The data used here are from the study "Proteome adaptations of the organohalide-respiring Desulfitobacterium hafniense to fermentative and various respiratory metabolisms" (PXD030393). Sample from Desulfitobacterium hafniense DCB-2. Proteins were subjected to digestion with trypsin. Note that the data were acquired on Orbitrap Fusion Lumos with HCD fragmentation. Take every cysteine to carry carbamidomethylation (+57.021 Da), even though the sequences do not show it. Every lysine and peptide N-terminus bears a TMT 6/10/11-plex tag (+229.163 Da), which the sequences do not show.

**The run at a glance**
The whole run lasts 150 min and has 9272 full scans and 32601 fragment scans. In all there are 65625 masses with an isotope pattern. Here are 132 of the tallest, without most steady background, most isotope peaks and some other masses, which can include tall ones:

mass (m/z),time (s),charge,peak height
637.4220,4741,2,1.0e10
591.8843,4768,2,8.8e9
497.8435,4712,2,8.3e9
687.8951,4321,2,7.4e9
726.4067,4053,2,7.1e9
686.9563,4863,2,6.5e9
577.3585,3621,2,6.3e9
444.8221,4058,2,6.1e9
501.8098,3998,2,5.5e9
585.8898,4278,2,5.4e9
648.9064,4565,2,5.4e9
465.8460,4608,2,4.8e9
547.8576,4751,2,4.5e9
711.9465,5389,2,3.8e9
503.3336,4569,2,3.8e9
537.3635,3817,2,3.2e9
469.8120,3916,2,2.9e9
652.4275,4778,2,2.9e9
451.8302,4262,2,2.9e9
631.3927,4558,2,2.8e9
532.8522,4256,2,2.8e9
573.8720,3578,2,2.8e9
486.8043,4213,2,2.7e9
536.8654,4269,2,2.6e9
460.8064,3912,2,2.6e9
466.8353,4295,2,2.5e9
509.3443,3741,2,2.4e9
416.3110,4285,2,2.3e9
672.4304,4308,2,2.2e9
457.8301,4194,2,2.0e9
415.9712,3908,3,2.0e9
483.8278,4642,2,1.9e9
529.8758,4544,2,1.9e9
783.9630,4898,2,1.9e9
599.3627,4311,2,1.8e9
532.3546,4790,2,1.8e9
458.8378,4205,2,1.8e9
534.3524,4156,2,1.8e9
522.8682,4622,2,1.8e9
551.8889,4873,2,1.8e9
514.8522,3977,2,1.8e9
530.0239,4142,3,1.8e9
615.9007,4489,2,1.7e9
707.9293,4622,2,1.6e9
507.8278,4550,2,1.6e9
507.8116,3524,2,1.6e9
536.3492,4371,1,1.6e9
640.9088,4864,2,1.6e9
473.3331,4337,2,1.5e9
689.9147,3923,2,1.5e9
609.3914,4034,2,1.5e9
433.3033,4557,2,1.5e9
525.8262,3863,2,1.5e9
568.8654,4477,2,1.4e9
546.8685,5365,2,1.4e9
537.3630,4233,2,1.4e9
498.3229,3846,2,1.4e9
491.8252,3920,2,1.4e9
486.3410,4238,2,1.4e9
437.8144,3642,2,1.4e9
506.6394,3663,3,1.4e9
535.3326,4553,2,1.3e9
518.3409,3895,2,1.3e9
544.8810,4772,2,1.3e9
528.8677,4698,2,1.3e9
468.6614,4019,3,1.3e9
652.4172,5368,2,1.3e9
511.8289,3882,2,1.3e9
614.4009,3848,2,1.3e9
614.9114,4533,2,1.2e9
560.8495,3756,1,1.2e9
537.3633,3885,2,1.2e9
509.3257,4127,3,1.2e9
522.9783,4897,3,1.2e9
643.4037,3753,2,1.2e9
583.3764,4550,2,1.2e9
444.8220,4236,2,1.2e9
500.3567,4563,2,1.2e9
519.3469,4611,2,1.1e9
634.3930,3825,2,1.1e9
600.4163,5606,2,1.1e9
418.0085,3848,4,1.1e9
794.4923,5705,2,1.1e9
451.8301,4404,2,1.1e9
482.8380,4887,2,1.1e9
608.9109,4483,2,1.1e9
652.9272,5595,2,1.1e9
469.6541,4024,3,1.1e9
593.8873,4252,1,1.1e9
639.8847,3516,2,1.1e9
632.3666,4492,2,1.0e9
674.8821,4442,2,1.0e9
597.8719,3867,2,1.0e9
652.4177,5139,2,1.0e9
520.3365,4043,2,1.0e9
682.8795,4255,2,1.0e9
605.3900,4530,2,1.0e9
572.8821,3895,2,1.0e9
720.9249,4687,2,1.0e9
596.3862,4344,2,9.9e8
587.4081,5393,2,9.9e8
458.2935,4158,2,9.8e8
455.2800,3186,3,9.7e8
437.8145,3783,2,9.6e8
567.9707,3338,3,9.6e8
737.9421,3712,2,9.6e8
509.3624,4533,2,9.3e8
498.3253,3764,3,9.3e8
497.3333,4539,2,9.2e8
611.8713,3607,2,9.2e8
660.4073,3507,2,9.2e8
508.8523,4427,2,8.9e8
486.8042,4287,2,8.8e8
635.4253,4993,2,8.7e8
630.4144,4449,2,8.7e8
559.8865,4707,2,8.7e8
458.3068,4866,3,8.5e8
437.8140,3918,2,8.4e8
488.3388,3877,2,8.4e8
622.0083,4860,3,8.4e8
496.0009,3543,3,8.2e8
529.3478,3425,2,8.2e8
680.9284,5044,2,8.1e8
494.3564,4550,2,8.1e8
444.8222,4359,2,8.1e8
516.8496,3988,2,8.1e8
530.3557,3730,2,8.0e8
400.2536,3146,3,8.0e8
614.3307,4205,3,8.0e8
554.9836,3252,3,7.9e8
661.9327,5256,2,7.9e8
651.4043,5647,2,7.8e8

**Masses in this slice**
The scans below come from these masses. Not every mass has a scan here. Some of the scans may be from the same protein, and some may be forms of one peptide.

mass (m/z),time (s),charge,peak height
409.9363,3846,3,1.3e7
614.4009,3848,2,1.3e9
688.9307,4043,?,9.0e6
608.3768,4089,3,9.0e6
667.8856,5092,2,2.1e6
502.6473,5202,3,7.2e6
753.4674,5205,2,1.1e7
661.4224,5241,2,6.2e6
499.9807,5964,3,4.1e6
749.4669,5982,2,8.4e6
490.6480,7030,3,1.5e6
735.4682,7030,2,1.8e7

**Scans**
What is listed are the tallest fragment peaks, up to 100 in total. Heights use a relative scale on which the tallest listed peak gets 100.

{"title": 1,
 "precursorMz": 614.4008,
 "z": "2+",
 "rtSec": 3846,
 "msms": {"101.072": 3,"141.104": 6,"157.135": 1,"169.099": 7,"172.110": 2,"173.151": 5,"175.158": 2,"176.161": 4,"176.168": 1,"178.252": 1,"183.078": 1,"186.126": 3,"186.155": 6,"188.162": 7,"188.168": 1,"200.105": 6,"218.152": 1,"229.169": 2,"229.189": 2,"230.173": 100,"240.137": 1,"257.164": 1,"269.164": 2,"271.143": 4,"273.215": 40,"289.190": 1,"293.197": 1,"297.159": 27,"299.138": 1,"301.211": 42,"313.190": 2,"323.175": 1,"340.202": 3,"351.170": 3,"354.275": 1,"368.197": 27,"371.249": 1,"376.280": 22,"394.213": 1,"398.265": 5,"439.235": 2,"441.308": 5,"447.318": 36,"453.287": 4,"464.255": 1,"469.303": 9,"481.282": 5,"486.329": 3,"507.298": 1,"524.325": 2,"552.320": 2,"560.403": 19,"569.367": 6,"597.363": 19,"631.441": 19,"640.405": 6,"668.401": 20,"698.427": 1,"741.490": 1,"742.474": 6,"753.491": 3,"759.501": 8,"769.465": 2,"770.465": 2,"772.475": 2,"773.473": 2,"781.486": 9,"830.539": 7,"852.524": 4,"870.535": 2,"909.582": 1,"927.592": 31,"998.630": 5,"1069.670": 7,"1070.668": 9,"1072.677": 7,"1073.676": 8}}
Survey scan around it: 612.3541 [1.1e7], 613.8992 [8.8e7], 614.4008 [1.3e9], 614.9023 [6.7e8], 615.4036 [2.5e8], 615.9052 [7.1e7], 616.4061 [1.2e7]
Best candidate: APAQAIAK
ID confidence: 99%
Protein: Putative K(+)-stimulated pyrophosphate-energized sodium pump (hppA, B8FXV7)
Fragment matches: imm Q (101.07), internal PA-28 (141.10), internal PA (169.10), internal AQ-28 (172.11), internal AQ (200.11), cleaved tag (230.17), internal AQA (271.14), a1 (273.22), internal PAQ (297.16), b1 (301.21), internal QAI (313.19), internal PAQA (368.20), y1 (376.28), b2 (398.27), a3 (441.31), y2 (447.32), b3 (469.30), internal PAQAI (481.28), internal PAQAIA (552.32), y3 (560.40), a4 (569.37), b4 (597.36), y4 (631.44), a5 (640.41), b5 (668.40), y5-17 (742.47), a6 (753.49), y5 (759.50), b6 (781.49), y6 (830.54), b7 (852.52), y7 (927.59)

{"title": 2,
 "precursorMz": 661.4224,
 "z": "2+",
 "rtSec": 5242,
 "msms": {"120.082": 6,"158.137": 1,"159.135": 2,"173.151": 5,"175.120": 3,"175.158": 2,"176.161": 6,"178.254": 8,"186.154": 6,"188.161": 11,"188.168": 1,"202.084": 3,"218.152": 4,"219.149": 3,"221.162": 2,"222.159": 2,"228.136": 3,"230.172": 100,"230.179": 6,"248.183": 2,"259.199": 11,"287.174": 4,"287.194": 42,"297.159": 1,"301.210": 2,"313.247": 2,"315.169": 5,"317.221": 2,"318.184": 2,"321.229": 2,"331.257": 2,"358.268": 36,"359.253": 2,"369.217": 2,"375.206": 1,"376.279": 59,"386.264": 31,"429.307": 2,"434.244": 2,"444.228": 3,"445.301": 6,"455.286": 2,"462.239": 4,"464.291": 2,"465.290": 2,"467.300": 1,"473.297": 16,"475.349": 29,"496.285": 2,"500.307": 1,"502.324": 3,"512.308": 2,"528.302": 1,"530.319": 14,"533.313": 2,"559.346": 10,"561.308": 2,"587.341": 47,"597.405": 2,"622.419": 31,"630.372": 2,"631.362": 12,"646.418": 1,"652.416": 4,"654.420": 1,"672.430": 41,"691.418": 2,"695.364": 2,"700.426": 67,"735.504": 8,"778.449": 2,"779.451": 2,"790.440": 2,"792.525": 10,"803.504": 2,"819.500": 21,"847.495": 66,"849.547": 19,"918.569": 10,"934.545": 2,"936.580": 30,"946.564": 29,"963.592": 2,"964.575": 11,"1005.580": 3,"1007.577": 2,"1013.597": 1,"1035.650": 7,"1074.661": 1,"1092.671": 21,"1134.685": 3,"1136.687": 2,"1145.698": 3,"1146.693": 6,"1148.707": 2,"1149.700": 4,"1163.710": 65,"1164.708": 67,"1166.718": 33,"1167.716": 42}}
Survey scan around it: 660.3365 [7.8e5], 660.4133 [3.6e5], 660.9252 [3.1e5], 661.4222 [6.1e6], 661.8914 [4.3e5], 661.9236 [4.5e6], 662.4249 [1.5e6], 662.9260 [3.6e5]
Best candidate: GVSGGLFVK
ID confidence: 99%
Protein: Zinc finger CDGSH-type domain protein (Dhaf_0591, B8FV11)
Fragment matches: imm F (120.08), internal SGG (202.08), internal GGL (228.14), cleaved tag (230.17), a1 (259.20), b1 (287.19), internal SGGL (315.17), internal GLF (318.18), a2 (358.27), y1-17 (359.25), internal GGLF (375.21), y1 (376.28), b2 (386.26), a3 (445.30), b3-18 (455.29), b3 (473.30), y2 (475.35), a4 (502.32), b4-18 (512.31), b4 (530.32), a5 (559.35), b5 (587.34), y3 (622.42), prec-18^2 (652.42), a6 (672.43), b6 (700.43), y4 (735.50), y5 (792.53), a7 (819.50), b7 (847.50), y6 (849.55), y7-18 (918.57), y7 (936.58), b8 (946.56), y8 (1035.65)

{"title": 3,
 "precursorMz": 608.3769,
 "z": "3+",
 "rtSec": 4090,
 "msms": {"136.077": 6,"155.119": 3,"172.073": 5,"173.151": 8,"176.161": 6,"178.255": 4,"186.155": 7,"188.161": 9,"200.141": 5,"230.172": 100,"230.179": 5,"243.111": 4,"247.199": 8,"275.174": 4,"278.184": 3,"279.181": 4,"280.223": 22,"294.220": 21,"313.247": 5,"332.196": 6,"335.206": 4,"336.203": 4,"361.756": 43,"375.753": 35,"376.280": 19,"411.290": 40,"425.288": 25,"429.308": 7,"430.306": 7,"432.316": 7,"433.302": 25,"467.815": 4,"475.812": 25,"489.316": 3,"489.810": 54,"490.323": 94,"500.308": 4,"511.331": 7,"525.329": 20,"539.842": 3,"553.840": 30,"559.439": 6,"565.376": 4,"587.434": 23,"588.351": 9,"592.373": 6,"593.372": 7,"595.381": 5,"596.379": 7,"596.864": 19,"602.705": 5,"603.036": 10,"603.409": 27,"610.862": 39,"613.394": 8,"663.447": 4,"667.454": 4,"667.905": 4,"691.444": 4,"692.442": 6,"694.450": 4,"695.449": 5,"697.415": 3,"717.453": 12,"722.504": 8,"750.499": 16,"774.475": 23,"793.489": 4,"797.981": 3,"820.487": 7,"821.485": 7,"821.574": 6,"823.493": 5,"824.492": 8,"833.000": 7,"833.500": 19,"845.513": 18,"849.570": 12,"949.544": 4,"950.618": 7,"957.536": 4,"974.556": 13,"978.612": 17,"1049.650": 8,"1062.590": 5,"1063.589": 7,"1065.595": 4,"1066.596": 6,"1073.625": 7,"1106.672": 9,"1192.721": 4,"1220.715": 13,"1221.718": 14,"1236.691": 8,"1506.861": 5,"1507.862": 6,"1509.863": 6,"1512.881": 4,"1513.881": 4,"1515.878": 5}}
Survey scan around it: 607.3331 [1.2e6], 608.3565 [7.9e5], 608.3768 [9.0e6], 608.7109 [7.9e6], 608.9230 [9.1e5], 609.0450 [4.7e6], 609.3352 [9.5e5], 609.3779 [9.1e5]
Best candidate: KYVEAGNLGGK
ID confidence: 99%
Protein: Putative K(+)-stimulated pyrophosphate-energized sodium pump (hppA, B8FXV7)
Fragment matches: imm Y (136.08), internal GN (172.07), cleaved tag (230.17), internal AGN (243.11), b1^2 (294.22), b2^2 (375.75), y1 (376.28), b3^2 (425.29), y2 (433.30), b4^2 (489.81), y3 (490.32), b5^2 (525.33), b6^2 (553.84), a1 (559.44), b1 (587.43), prec-17^3 (602.71), prec-17^3 M+1 (603.04), y4 (603.41), b7^2 (610.86), y5 (717.45), a2 (722.50), b2 (750.50), y6 (774.48), a3 (821.57), y7 (845.51), b3 (849.57), a4 (950.62), y8-17 (957.54), y8 (974.56), b4 (978.61), b5 (1049.65), y9 (1073.63), b6 (1106.67), a7 (1192.72), b7 (1220.72), b7 M+1 (1221.72), y10 (1236.69)

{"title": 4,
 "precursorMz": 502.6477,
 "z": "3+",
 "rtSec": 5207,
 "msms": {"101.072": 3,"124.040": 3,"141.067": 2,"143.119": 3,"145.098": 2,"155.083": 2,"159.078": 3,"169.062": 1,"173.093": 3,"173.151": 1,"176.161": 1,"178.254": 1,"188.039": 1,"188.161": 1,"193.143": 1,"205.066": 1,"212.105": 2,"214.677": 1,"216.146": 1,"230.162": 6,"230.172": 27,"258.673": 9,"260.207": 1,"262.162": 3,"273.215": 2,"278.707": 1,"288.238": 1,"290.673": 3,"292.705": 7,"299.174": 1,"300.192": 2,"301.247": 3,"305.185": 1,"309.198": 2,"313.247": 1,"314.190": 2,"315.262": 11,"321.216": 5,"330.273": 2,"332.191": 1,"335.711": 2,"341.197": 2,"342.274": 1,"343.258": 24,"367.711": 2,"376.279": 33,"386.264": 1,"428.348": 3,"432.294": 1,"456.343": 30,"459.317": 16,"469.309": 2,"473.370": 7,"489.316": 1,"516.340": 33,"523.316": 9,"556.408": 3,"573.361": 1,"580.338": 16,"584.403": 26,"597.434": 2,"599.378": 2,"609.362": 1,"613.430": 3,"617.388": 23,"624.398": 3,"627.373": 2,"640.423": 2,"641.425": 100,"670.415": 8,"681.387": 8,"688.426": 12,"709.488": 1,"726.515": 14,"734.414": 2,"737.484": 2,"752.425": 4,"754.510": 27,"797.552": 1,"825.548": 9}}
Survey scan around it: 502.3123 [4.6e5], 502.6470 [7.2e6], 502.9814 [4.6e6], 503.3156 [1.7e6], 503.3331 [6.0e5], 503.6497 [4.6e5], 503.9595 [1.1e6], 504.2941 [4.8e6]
Best candidate: IIQGLATGM[Oxidation]K
ID confidence: 99%
Protein: Putative K(+)-stimulated pyrophosphate-energized sodium pump (hppA, B8FXV7)
Fragment matches: imm Q (101.07), internal TG-18 (141.07), internal AT-28 (145.10), internal AT-18 (155.08), internal TG (159.08), internal AT (173.09), internal GM[Oxidation] (205.07), y2-64^2 (230.16), cleaved tag (230.17), y3-64^2 (258.67), y2^2 (262.16), y3^2 (290.67), internal IQG (299.17), y4-64^2 (309.20), a1 (315.26), y4-18^2 (332.19), y4^2 (341.20), b1 (343.26), y5-18^2 (367.71), y1 (376.28), a2 (428.35), b2 (456.34), y2-64 (459.32), y3-64 (516.34), y2 (523.32), a3 (556.41), y3 (580.34), b3 (584.40), a4 (613.43), y4-64 (617.39), b4-17 (624.40), b4 (641.43), y4 (681.39), y5-64 (688.43), a5 (726.52), y5-18 (734.41), b5-17 (737.48), y5 (752.43), b5 (754.51), a6 (797.55), b6 (825.55)

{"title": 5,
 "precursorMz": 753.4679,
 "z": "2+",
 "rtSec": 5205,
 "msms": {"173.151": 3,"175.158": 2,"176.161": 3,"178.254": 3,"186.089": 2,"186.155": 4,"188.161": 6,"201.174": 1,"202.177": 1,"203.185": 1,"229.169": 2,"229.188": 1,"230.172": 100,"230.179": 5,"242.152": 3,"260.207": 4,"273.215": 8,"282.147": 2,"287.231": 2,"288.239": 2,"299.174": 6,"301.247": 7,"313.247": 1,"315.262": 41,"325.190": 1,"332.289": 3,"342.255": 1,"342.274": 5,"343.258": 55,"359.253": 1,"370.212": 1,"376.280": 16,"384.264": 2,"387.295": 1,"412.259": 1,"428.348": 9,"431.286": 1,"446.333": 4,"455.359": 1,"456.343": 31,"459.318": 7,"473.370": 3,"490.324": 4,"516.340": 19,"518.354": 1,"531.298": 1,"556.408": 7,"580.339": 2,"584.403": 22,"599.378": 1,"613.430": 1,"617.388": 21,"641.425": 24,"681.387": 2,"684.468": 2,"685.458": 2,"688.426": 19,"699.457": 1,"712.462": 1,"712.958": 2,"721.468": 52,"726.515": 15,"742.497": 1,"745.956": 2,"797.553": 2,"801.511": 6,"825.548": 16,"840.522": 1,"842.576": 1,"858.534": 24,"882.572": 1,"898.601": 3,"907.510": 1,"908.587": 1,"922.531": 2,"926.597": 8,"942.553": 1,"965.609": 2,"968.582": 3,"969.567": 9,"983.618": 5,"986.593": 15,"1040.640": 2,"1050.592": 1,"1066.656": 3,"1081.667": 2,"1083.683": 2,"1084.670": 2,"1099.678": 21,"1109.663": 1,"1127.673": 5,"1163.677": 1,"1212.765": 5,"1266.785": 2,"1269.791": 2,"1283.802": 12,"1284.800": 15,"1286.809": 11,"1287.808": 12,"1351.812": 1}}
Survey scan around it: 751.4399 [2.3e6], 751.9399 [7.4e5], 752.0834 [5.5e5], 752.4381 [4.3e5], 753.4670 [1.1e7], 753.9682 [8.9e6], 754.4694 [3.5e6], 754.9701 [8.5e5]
The same neutral mass as scan 4, at another charge and at about the same time. The peaks in common include that scan's b1, b2, b3, b4, b6, y1, y3 and y4.
Best candidate: IIQGLATGM[Oxidation]K
ID confidence: 99%
Protein: Putative K(+)-stimulated pyrophosphate-energized sodium pump (hppA, B8FXV7)
Fragment matches: cleaved tag (230.17), internal GLA (242.15), internal IQG (299.17), a1 (315.26), b1 (343.26), y1-17 (359.25), internal QGLA (370.21), y1 (376.28), internal IQGL (412.26), a2 (428.35), b2 (456.34), y2-64 (459.32), y3-64 (516.34), a3 (556.41), y3 (580.34), b3 (584.40), a4 (613.43), y4-64 (617.39), b4 (641.43), y4 (681.39), y5-64 (688.43), prec-64^2 (721.47), a6 (797.55), y6-64 (801.51), b6 (825.55), y7-64 (858.53), a7 (898.60), b7-18 (908.59), y7 (922.53), b7 (926.60), b8-18 (965.61), b8 (983.62), y8-64 (986.59), y8 (1050.59), b9-64 (1066.66), y9-64 (1099.68), y9 (1163.68)

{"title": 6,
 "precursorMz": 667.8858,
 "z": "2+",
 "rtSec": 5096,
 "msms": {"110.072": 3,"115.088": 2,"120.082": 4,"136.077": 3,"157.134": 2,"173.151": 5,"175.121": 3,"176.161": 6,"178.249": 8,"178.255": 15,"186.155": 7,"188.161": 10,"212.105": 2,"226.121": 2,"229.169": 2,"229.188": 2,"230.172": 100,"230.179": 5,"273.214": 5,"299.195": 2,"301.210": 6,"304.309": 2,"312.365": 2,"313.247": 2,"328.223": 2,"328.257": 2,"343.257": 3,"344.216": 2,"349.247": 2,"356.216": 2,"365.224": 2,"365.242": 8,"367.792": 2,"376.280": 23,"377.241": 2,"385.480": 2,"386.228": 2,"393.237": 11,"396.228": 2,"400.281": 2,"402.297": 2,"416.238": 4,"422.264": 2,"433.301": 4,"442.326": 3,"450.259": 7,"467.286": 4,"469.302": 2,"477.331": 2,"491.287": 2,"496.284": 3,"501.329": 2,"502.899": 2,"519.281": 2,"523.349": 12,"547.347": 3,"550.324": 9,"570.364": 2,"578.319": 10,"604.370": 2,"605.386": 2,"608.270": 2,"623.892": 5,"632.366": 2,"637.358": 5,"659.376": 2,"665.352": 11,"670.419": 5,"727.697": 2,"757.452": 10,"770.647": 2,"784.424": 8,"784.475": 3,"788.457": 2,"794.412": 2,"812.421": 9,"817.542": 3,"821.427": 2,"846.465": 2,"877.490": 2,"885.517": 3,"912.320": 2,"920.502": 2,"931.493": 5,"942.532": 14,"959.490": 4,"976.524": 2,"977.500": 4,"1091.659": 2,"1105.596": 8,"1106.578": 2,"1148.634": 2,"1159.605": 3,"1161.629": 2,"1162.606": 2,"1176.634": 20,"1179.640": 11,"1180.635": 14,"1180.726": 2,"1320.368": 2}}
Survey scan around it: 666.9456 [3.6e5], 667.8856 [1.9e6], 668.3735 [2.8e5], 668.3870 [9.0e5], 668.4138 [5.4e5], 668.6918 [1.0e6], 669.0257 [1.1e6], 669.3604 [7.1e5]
Best candidate: YGQSFFK
ID confidence: 99%
Protein: Uroporphyrinogen decarboxylase (URO-D) domain-containing protein (Dhaf_1828, B8FQI1)
Fragment matches: imm F (120.08), imm Y (136.08), cleaved tag (230.17), a1 (365.24), y1 (376.28), b1 (393.24), a2 (422.26), b2 (450.26), y2 (523.35), a3 (550.32), b3 (578.32), a4 (637.36), prec-17^2 (659.38), b4 (665.35), y3 (670.42), y4 (757.45), a5 (784.42), b5-18 (794.41), b5 (812.42), y5 (885.52), a6 (931.49), y6 (942.53), b6 (959.49)

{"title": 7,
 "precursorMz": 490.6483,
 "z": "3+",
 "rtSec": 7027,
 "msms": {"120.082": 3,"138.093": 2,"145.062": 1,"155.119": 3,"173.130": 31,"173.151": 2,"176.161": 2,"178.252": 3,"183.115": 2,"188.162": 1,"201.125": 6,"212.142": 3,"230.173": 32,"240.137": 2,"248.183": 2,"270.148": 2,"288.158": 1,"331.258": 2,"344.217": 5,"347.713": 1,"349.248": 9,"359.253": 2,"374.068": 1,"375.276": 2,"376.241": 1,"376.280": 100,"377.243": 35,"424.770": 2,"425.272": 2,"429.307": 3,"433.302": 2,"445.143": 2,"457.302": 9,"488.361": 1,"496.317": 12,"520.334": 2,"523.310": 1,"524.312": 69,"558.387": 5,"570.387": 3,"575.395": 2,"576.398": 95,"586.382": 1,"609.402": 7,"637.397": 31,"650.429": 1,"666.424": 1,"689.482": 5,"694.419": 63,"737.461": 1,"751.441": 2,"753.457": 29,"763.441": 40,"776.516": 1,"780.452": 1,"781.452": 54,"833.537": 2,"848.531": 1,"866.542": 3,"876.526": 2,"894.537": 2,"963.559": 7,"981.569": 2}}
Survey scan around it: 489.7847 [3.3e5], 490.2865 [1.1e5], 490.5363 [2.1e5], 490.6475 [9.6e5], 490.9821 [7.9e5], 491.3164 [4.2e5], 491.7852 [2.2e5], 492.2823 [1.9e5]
Best candidate: FFLGSISLK
ID confidence: 99%
Protein: UspA domain protein (Dhaf_4616, B8FXL6)
Fragment matches: imm F (120.08), internal GS (145.06), internal SI-28 (173.13), internal SI-18 (183.12), internal SI (201.13), cleaved tag (230.17), internal SIS-18 (270.15), internal SIS (288.16), a1 (349.25), y1-17 (359.25), y1 (376.28), b1 (377.24), a2 (496.32), b2 (524.31), y3-18 (558.39), y3 (576.40), a3 (609.40), b3 (637.40), a4 (666.42), y4 (689.48), b4 (694.42), a5 (753.46), b5-18 (763.44), y5 (776.52), b5 (781.45), y6 (833.54), a6 (866.54), b6-18 (876.53), b6 (894.54), b7-18 (963.56), b7 (981.57)

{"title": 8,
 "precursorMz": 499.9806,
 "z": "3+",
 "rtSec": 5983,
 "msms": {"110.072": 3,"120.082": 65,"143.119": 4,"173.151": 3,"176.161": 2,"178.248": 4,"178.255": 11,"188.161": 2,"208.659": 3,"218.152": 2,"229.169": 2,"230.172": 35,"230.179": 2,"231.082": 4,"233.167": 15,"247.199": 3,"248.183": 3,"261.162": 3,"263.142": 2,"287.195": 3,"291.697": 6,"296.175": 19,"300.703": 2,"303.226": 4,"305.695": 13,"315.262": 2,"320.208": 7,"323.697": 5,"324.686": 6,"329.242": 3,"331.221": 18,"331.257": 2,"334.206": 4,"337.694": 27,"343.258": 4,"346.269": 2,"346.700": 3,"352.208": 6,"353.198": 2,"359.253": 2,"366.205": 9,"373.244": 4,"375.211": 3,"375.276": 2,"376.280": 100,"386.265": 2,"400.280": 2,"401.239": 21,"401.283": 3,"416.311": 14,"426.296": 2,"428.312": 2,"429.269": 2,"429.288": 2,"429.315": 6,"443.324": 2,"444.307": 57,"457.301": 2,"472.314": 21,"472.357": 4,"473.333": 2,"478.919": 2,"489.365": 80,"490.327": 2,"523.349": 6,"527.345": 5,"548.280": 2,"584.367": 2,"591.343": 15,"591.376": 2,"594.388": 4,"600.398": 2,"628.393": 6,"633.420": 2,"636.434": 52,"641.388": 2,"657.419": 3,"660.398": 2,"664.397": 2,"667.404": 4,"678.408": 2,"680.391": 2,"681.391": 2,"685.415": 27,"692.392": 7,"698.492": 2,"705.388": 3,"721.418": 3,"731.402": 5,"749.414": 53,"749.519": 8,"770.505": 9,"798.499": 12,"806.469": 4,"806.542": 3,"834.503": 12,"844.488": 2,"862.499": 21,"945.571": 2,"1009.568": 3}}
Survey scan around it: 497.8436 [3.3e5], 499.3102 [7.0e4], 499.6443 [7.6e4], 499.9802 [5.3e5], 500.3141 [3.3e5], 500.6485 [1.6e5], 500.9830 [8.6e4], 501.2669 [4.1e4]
Best candidate: TIM[Oxidation]TGLFLK
ID confidence: 99%
Protein: Helicase domain protein (Dhaf_0637, B8FV56)
Fragment matches: imm F (120.08), cleaved tag (230.17), internal LF-28 (233.17), internal LF (261.16), a1 (303.23), b1 (331.22), y1-17 (359.25), y1 (376.28), a2 (416.31), b2-18 (426.30), b2 (444.31), y2 (489.37), b3-64 (527.35), b3 (591.34), b4-64 (628.39), y3 (636.43), a4 (664.40), b5-64 (685.42), b4 (692.39), a5 (721.42), b5-18 (731.40), b5 (749.41), y4 (749.52), b6-64 (798.50), y5 (806.54), a6 (834.50), b6-18 (844.49), b6 (862.50), b7-64 (945.57), b7 (1009.57)

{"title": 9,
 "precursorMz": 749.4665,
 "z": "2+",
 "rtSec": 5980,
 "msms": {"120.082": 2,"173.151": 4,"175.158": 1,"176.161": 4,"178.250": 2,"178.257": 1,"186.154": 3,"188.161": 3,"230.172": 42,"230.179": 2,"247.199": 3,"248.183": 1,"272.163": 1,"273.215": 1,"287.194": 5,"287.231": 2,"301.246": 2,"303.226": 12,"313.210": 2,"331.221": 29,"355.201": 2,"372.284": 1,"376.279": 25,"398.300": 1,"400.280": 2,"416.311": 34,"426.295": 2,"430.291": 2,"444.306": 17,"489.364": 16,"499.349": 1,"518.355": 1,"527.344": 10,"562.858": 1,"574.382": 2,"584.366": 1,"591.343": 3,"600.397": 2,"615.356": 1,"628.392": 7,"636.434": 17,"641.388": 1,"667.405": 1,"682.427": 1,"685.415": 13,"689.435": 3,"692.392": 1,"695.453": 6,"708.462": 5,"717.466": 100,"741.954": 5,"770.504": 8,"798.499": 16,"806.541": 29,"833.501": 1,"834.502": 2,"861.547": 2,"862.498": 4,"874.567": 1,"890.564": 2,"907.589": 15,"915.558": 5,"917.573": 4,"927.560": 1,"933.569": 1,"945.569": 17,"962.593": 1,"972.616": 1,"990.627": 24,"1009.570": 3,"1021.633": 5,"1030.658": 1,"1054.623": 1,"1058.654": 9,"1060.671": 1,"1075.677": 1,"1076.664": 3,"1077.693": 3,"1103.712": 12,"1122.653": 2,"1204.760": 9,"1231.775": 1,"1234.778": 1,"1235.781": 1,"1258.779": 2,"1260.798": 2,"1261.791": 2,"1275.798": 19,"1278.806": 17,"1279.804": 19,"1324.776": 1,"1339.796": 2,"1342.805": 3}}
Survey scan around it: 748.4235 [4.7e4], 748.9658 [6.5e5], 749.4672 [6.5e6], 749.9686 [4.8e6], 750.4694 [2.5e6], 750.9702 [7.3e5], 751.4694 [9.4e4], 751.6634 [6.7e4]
The same neutral mass as scan 8, at another charge and at about the same time. The peaks in common include that scan's b3, b4, b6, b7, y1, y2, y3 and y5.
Best candidate: TIM[Oxidation]TGLFLK
ID confidence: 99%
Protein: Helicase domain protein (Dhaf_0637, B8FV56)
Fragment matches: imm F (120.08), cleaved tag (230.17), internal TGL (272.16), a1 (303.23), b1 (331.22), y1 (376.28), a2 (416.31), b2-18 (426.30), b2 (444.31), y2 (489.36), b3-64 (527.34), b3 (591.34), b4-64 (628.39), y3 (636.43), b5-64 (685.42), b4 (692.39), prec-64^2 (717.47), b6-64 (798.50), y5 (806.54), a6 (834.50), b6 (862.50), y6-17 (890.56), y6 (907.59), b7-64 (945.57), y7-64 (990.63), b7 (1009.57), y7 (1054.62), b8-64 (1058.65), y8-64 (1103.71), b8 (1122.65)

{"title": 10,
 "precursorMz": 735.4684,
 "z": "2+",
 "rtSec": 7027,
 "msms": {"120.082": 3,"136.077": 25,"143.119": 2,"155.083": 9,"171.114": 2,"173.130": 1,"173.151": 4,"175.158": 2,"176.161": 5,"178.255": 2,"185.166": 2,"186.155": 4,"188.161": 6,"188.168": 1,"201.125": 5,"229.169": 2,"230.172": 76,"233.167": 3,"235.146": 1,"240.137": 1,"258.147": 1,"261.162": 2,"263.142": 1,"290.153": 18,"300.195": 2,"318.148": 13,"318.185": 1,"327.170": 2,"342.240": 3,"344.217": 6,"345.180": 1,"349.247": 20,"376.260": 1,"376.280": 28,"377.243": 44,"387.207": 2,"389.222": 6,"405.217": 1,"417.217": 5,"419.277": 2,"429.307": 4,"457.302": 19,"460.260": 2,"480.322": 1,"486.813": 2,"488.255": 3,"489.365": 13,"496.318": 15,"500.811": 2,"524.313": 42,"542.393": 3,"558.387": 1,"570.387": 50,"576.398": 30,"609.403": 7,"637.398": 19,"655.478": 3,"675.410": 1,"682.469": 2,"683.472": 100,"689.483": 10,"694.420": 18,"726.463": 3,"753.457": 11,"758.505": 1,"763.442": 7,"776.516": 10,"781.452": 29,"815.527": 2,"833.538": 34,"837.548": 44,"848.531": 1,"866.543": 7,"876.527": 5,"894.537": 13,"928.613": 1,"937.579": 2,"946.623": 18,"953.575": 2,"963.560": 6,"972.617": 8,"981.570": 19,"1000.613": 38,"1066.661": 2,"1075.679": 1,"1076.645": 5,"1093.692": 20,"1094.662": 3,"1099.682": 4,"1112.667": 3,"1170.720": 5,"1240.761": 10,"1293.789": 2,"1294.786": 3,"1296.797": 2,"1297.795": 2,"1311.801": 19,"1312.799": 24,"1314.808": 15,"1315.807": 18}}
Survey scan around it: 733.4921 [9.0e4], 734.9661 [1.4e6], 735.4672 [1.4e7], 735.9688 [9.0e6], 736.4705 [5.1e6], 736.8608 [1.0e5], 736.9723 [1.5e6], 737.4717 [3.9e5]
The same neutral mass as scan 7, at another charge and at about the same time. Shared peaks include scan 7's b5, b6, b7, y1, y3, y4, y5 and y6.
Best candidate: FFLGSISLK
ID confidence: 99%
Protein: UspA domain protein (Dhaf_4616, B8FXL6)
Fragment matches: imm F (120.08), internal LG-28 (143.12), internal LG (171.11), internal SI-28 (173.13), internal SI (201.13), cleaved tag (230.17), internal FL-28 (233.17), internal LGS-18 (240.14), internal LGS (258.15), internal FL (261.16), internal FLG (318.19), internal GSIS (345.18), a1 (349.25), y1 (376.28), b1 (377.24), internal FLGS (405.22), y2 (489.37), a2 (496.32), b2 (524.31), y3-18 (558.39), y3 (576.40), a3 (609.40), b3 (637.40), y4 (689.48), b4 (694.42), prec-18^2 (726.46), a5 (753.46), y5-18 (758.51), b5-18 (763.44), y5 (776.52), b5 (781.45), y6-18 (815.53), y6 (833.54), a6 (866.54), b6-18 (876.53), b6 (894.54), y7-18 (928.61), y7 (946.62), a7 (953.58), b7-18 (963.56), b7 (981.57), a8 (1066.66), y8-18 (1075.68), b8-18 (1076.65), y8 (1093.69), b8 (1094.66)

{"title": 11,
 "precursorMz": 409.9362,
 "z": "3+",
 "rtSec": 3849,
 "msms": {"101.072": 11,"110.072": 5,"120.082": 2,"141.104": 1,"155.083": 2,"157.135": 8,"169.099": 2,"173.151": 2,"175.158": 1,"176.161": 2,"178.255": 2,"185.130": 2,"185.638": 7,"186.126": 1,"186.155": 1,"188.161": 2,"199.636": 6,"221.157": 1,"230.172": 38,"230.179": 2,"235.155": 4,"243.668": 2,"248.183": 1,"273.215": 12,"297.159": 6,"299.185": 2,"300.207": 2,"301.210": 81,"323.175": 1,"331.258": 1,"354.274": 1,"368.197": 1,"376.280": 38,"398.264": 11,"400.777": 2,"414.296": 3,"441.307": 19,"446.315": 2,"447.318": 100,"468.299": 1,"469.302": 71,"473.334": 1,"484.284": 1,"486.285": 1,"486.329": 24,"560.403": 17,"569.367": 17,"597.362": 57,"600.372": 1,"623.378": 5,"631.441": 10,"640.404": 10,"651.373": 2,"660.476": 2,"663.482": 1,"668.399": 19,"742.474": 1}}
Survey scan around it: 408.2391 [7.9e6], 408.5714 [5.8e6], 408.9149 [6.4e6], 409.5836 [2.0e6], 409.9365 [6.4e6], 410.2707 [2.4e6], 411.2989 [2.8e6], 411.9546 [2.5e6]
Same neutral mass as scan 1, at another charge and at about the same time. Recurring here: scan 1's b2, b3, b4, b5, y1, y2, y3 and y4.
Best candidate: APAQAIAK
ID confidence: 99%
Protein: Putative K(+)-stimulated pyrophosphate-energized sodium pump (hppA, B8FXV7)
Fragment matches: imm Q (101.07), internal PA-28 (141.10), internal AI-28 (157.14), internal PA (169.10), internal AI (185.13), cleaved tag (230.17), a1 (273.22), internal PAQ (297.16), b1 (301.21), internal PAQA (368.20), y1 (376.28), b2 (398.26), a3 (441.31), y2 (447.32), b3 (469.30), y3 (560.40), a4 (569.37), b4 (597.36), y4 (631.44), a5 (640.40), b5-17 (651.37), b5 (668.40), y5-17 (742.47)

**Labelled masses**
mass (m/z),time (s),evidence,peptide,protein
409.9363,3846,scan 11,APAQAIAK,hppA
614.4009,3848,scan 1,APAQAIAK,hppA
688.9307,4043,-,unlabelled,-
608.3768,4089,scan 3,KYVEAGNLGGK,hppA
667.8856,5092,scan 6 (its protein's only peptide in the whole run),YGQSFFK,Uroporphyrinogen decarboxylase (URO-D) domain-containing protein (B8FQI1) (rests on one peptide)
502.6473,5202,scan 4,IIQGLATGM[Oxidation]K,hppA
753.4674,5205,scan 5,IIQGLATGM[Oxidation]K,hppA
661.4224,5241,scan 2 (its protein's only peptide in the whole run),GVSGGLFVK,Zinc finger CDGSH-type domain protein (B8FV11) (rests on one peptide)
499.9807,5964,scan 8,TIM[Oxidation]TGLFLK,Helicase domain protein (B8FV56)
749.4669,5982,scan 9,TIM[Oxidation]TGLFLK,Helicase domain protein (B8FV56)
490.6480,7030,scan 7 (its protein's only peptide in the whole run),FFLGSISLK,UspA domain protein (B8FXL6) (rests on one peptide)
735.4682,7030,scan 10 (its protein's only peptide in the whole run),FFLGSISLK,UspA domain protein (B8FXL6) (rests on one peptide)

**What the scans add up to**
- Scans 1, 3, 4, 5 and 11: 3 peptides of Putative K(+)-stimulated pyrophosphate-energized sodium pump (hppA, B8FXV7). These scans cover residues 352-359, 369-378 and 616-626 of its 671 residues.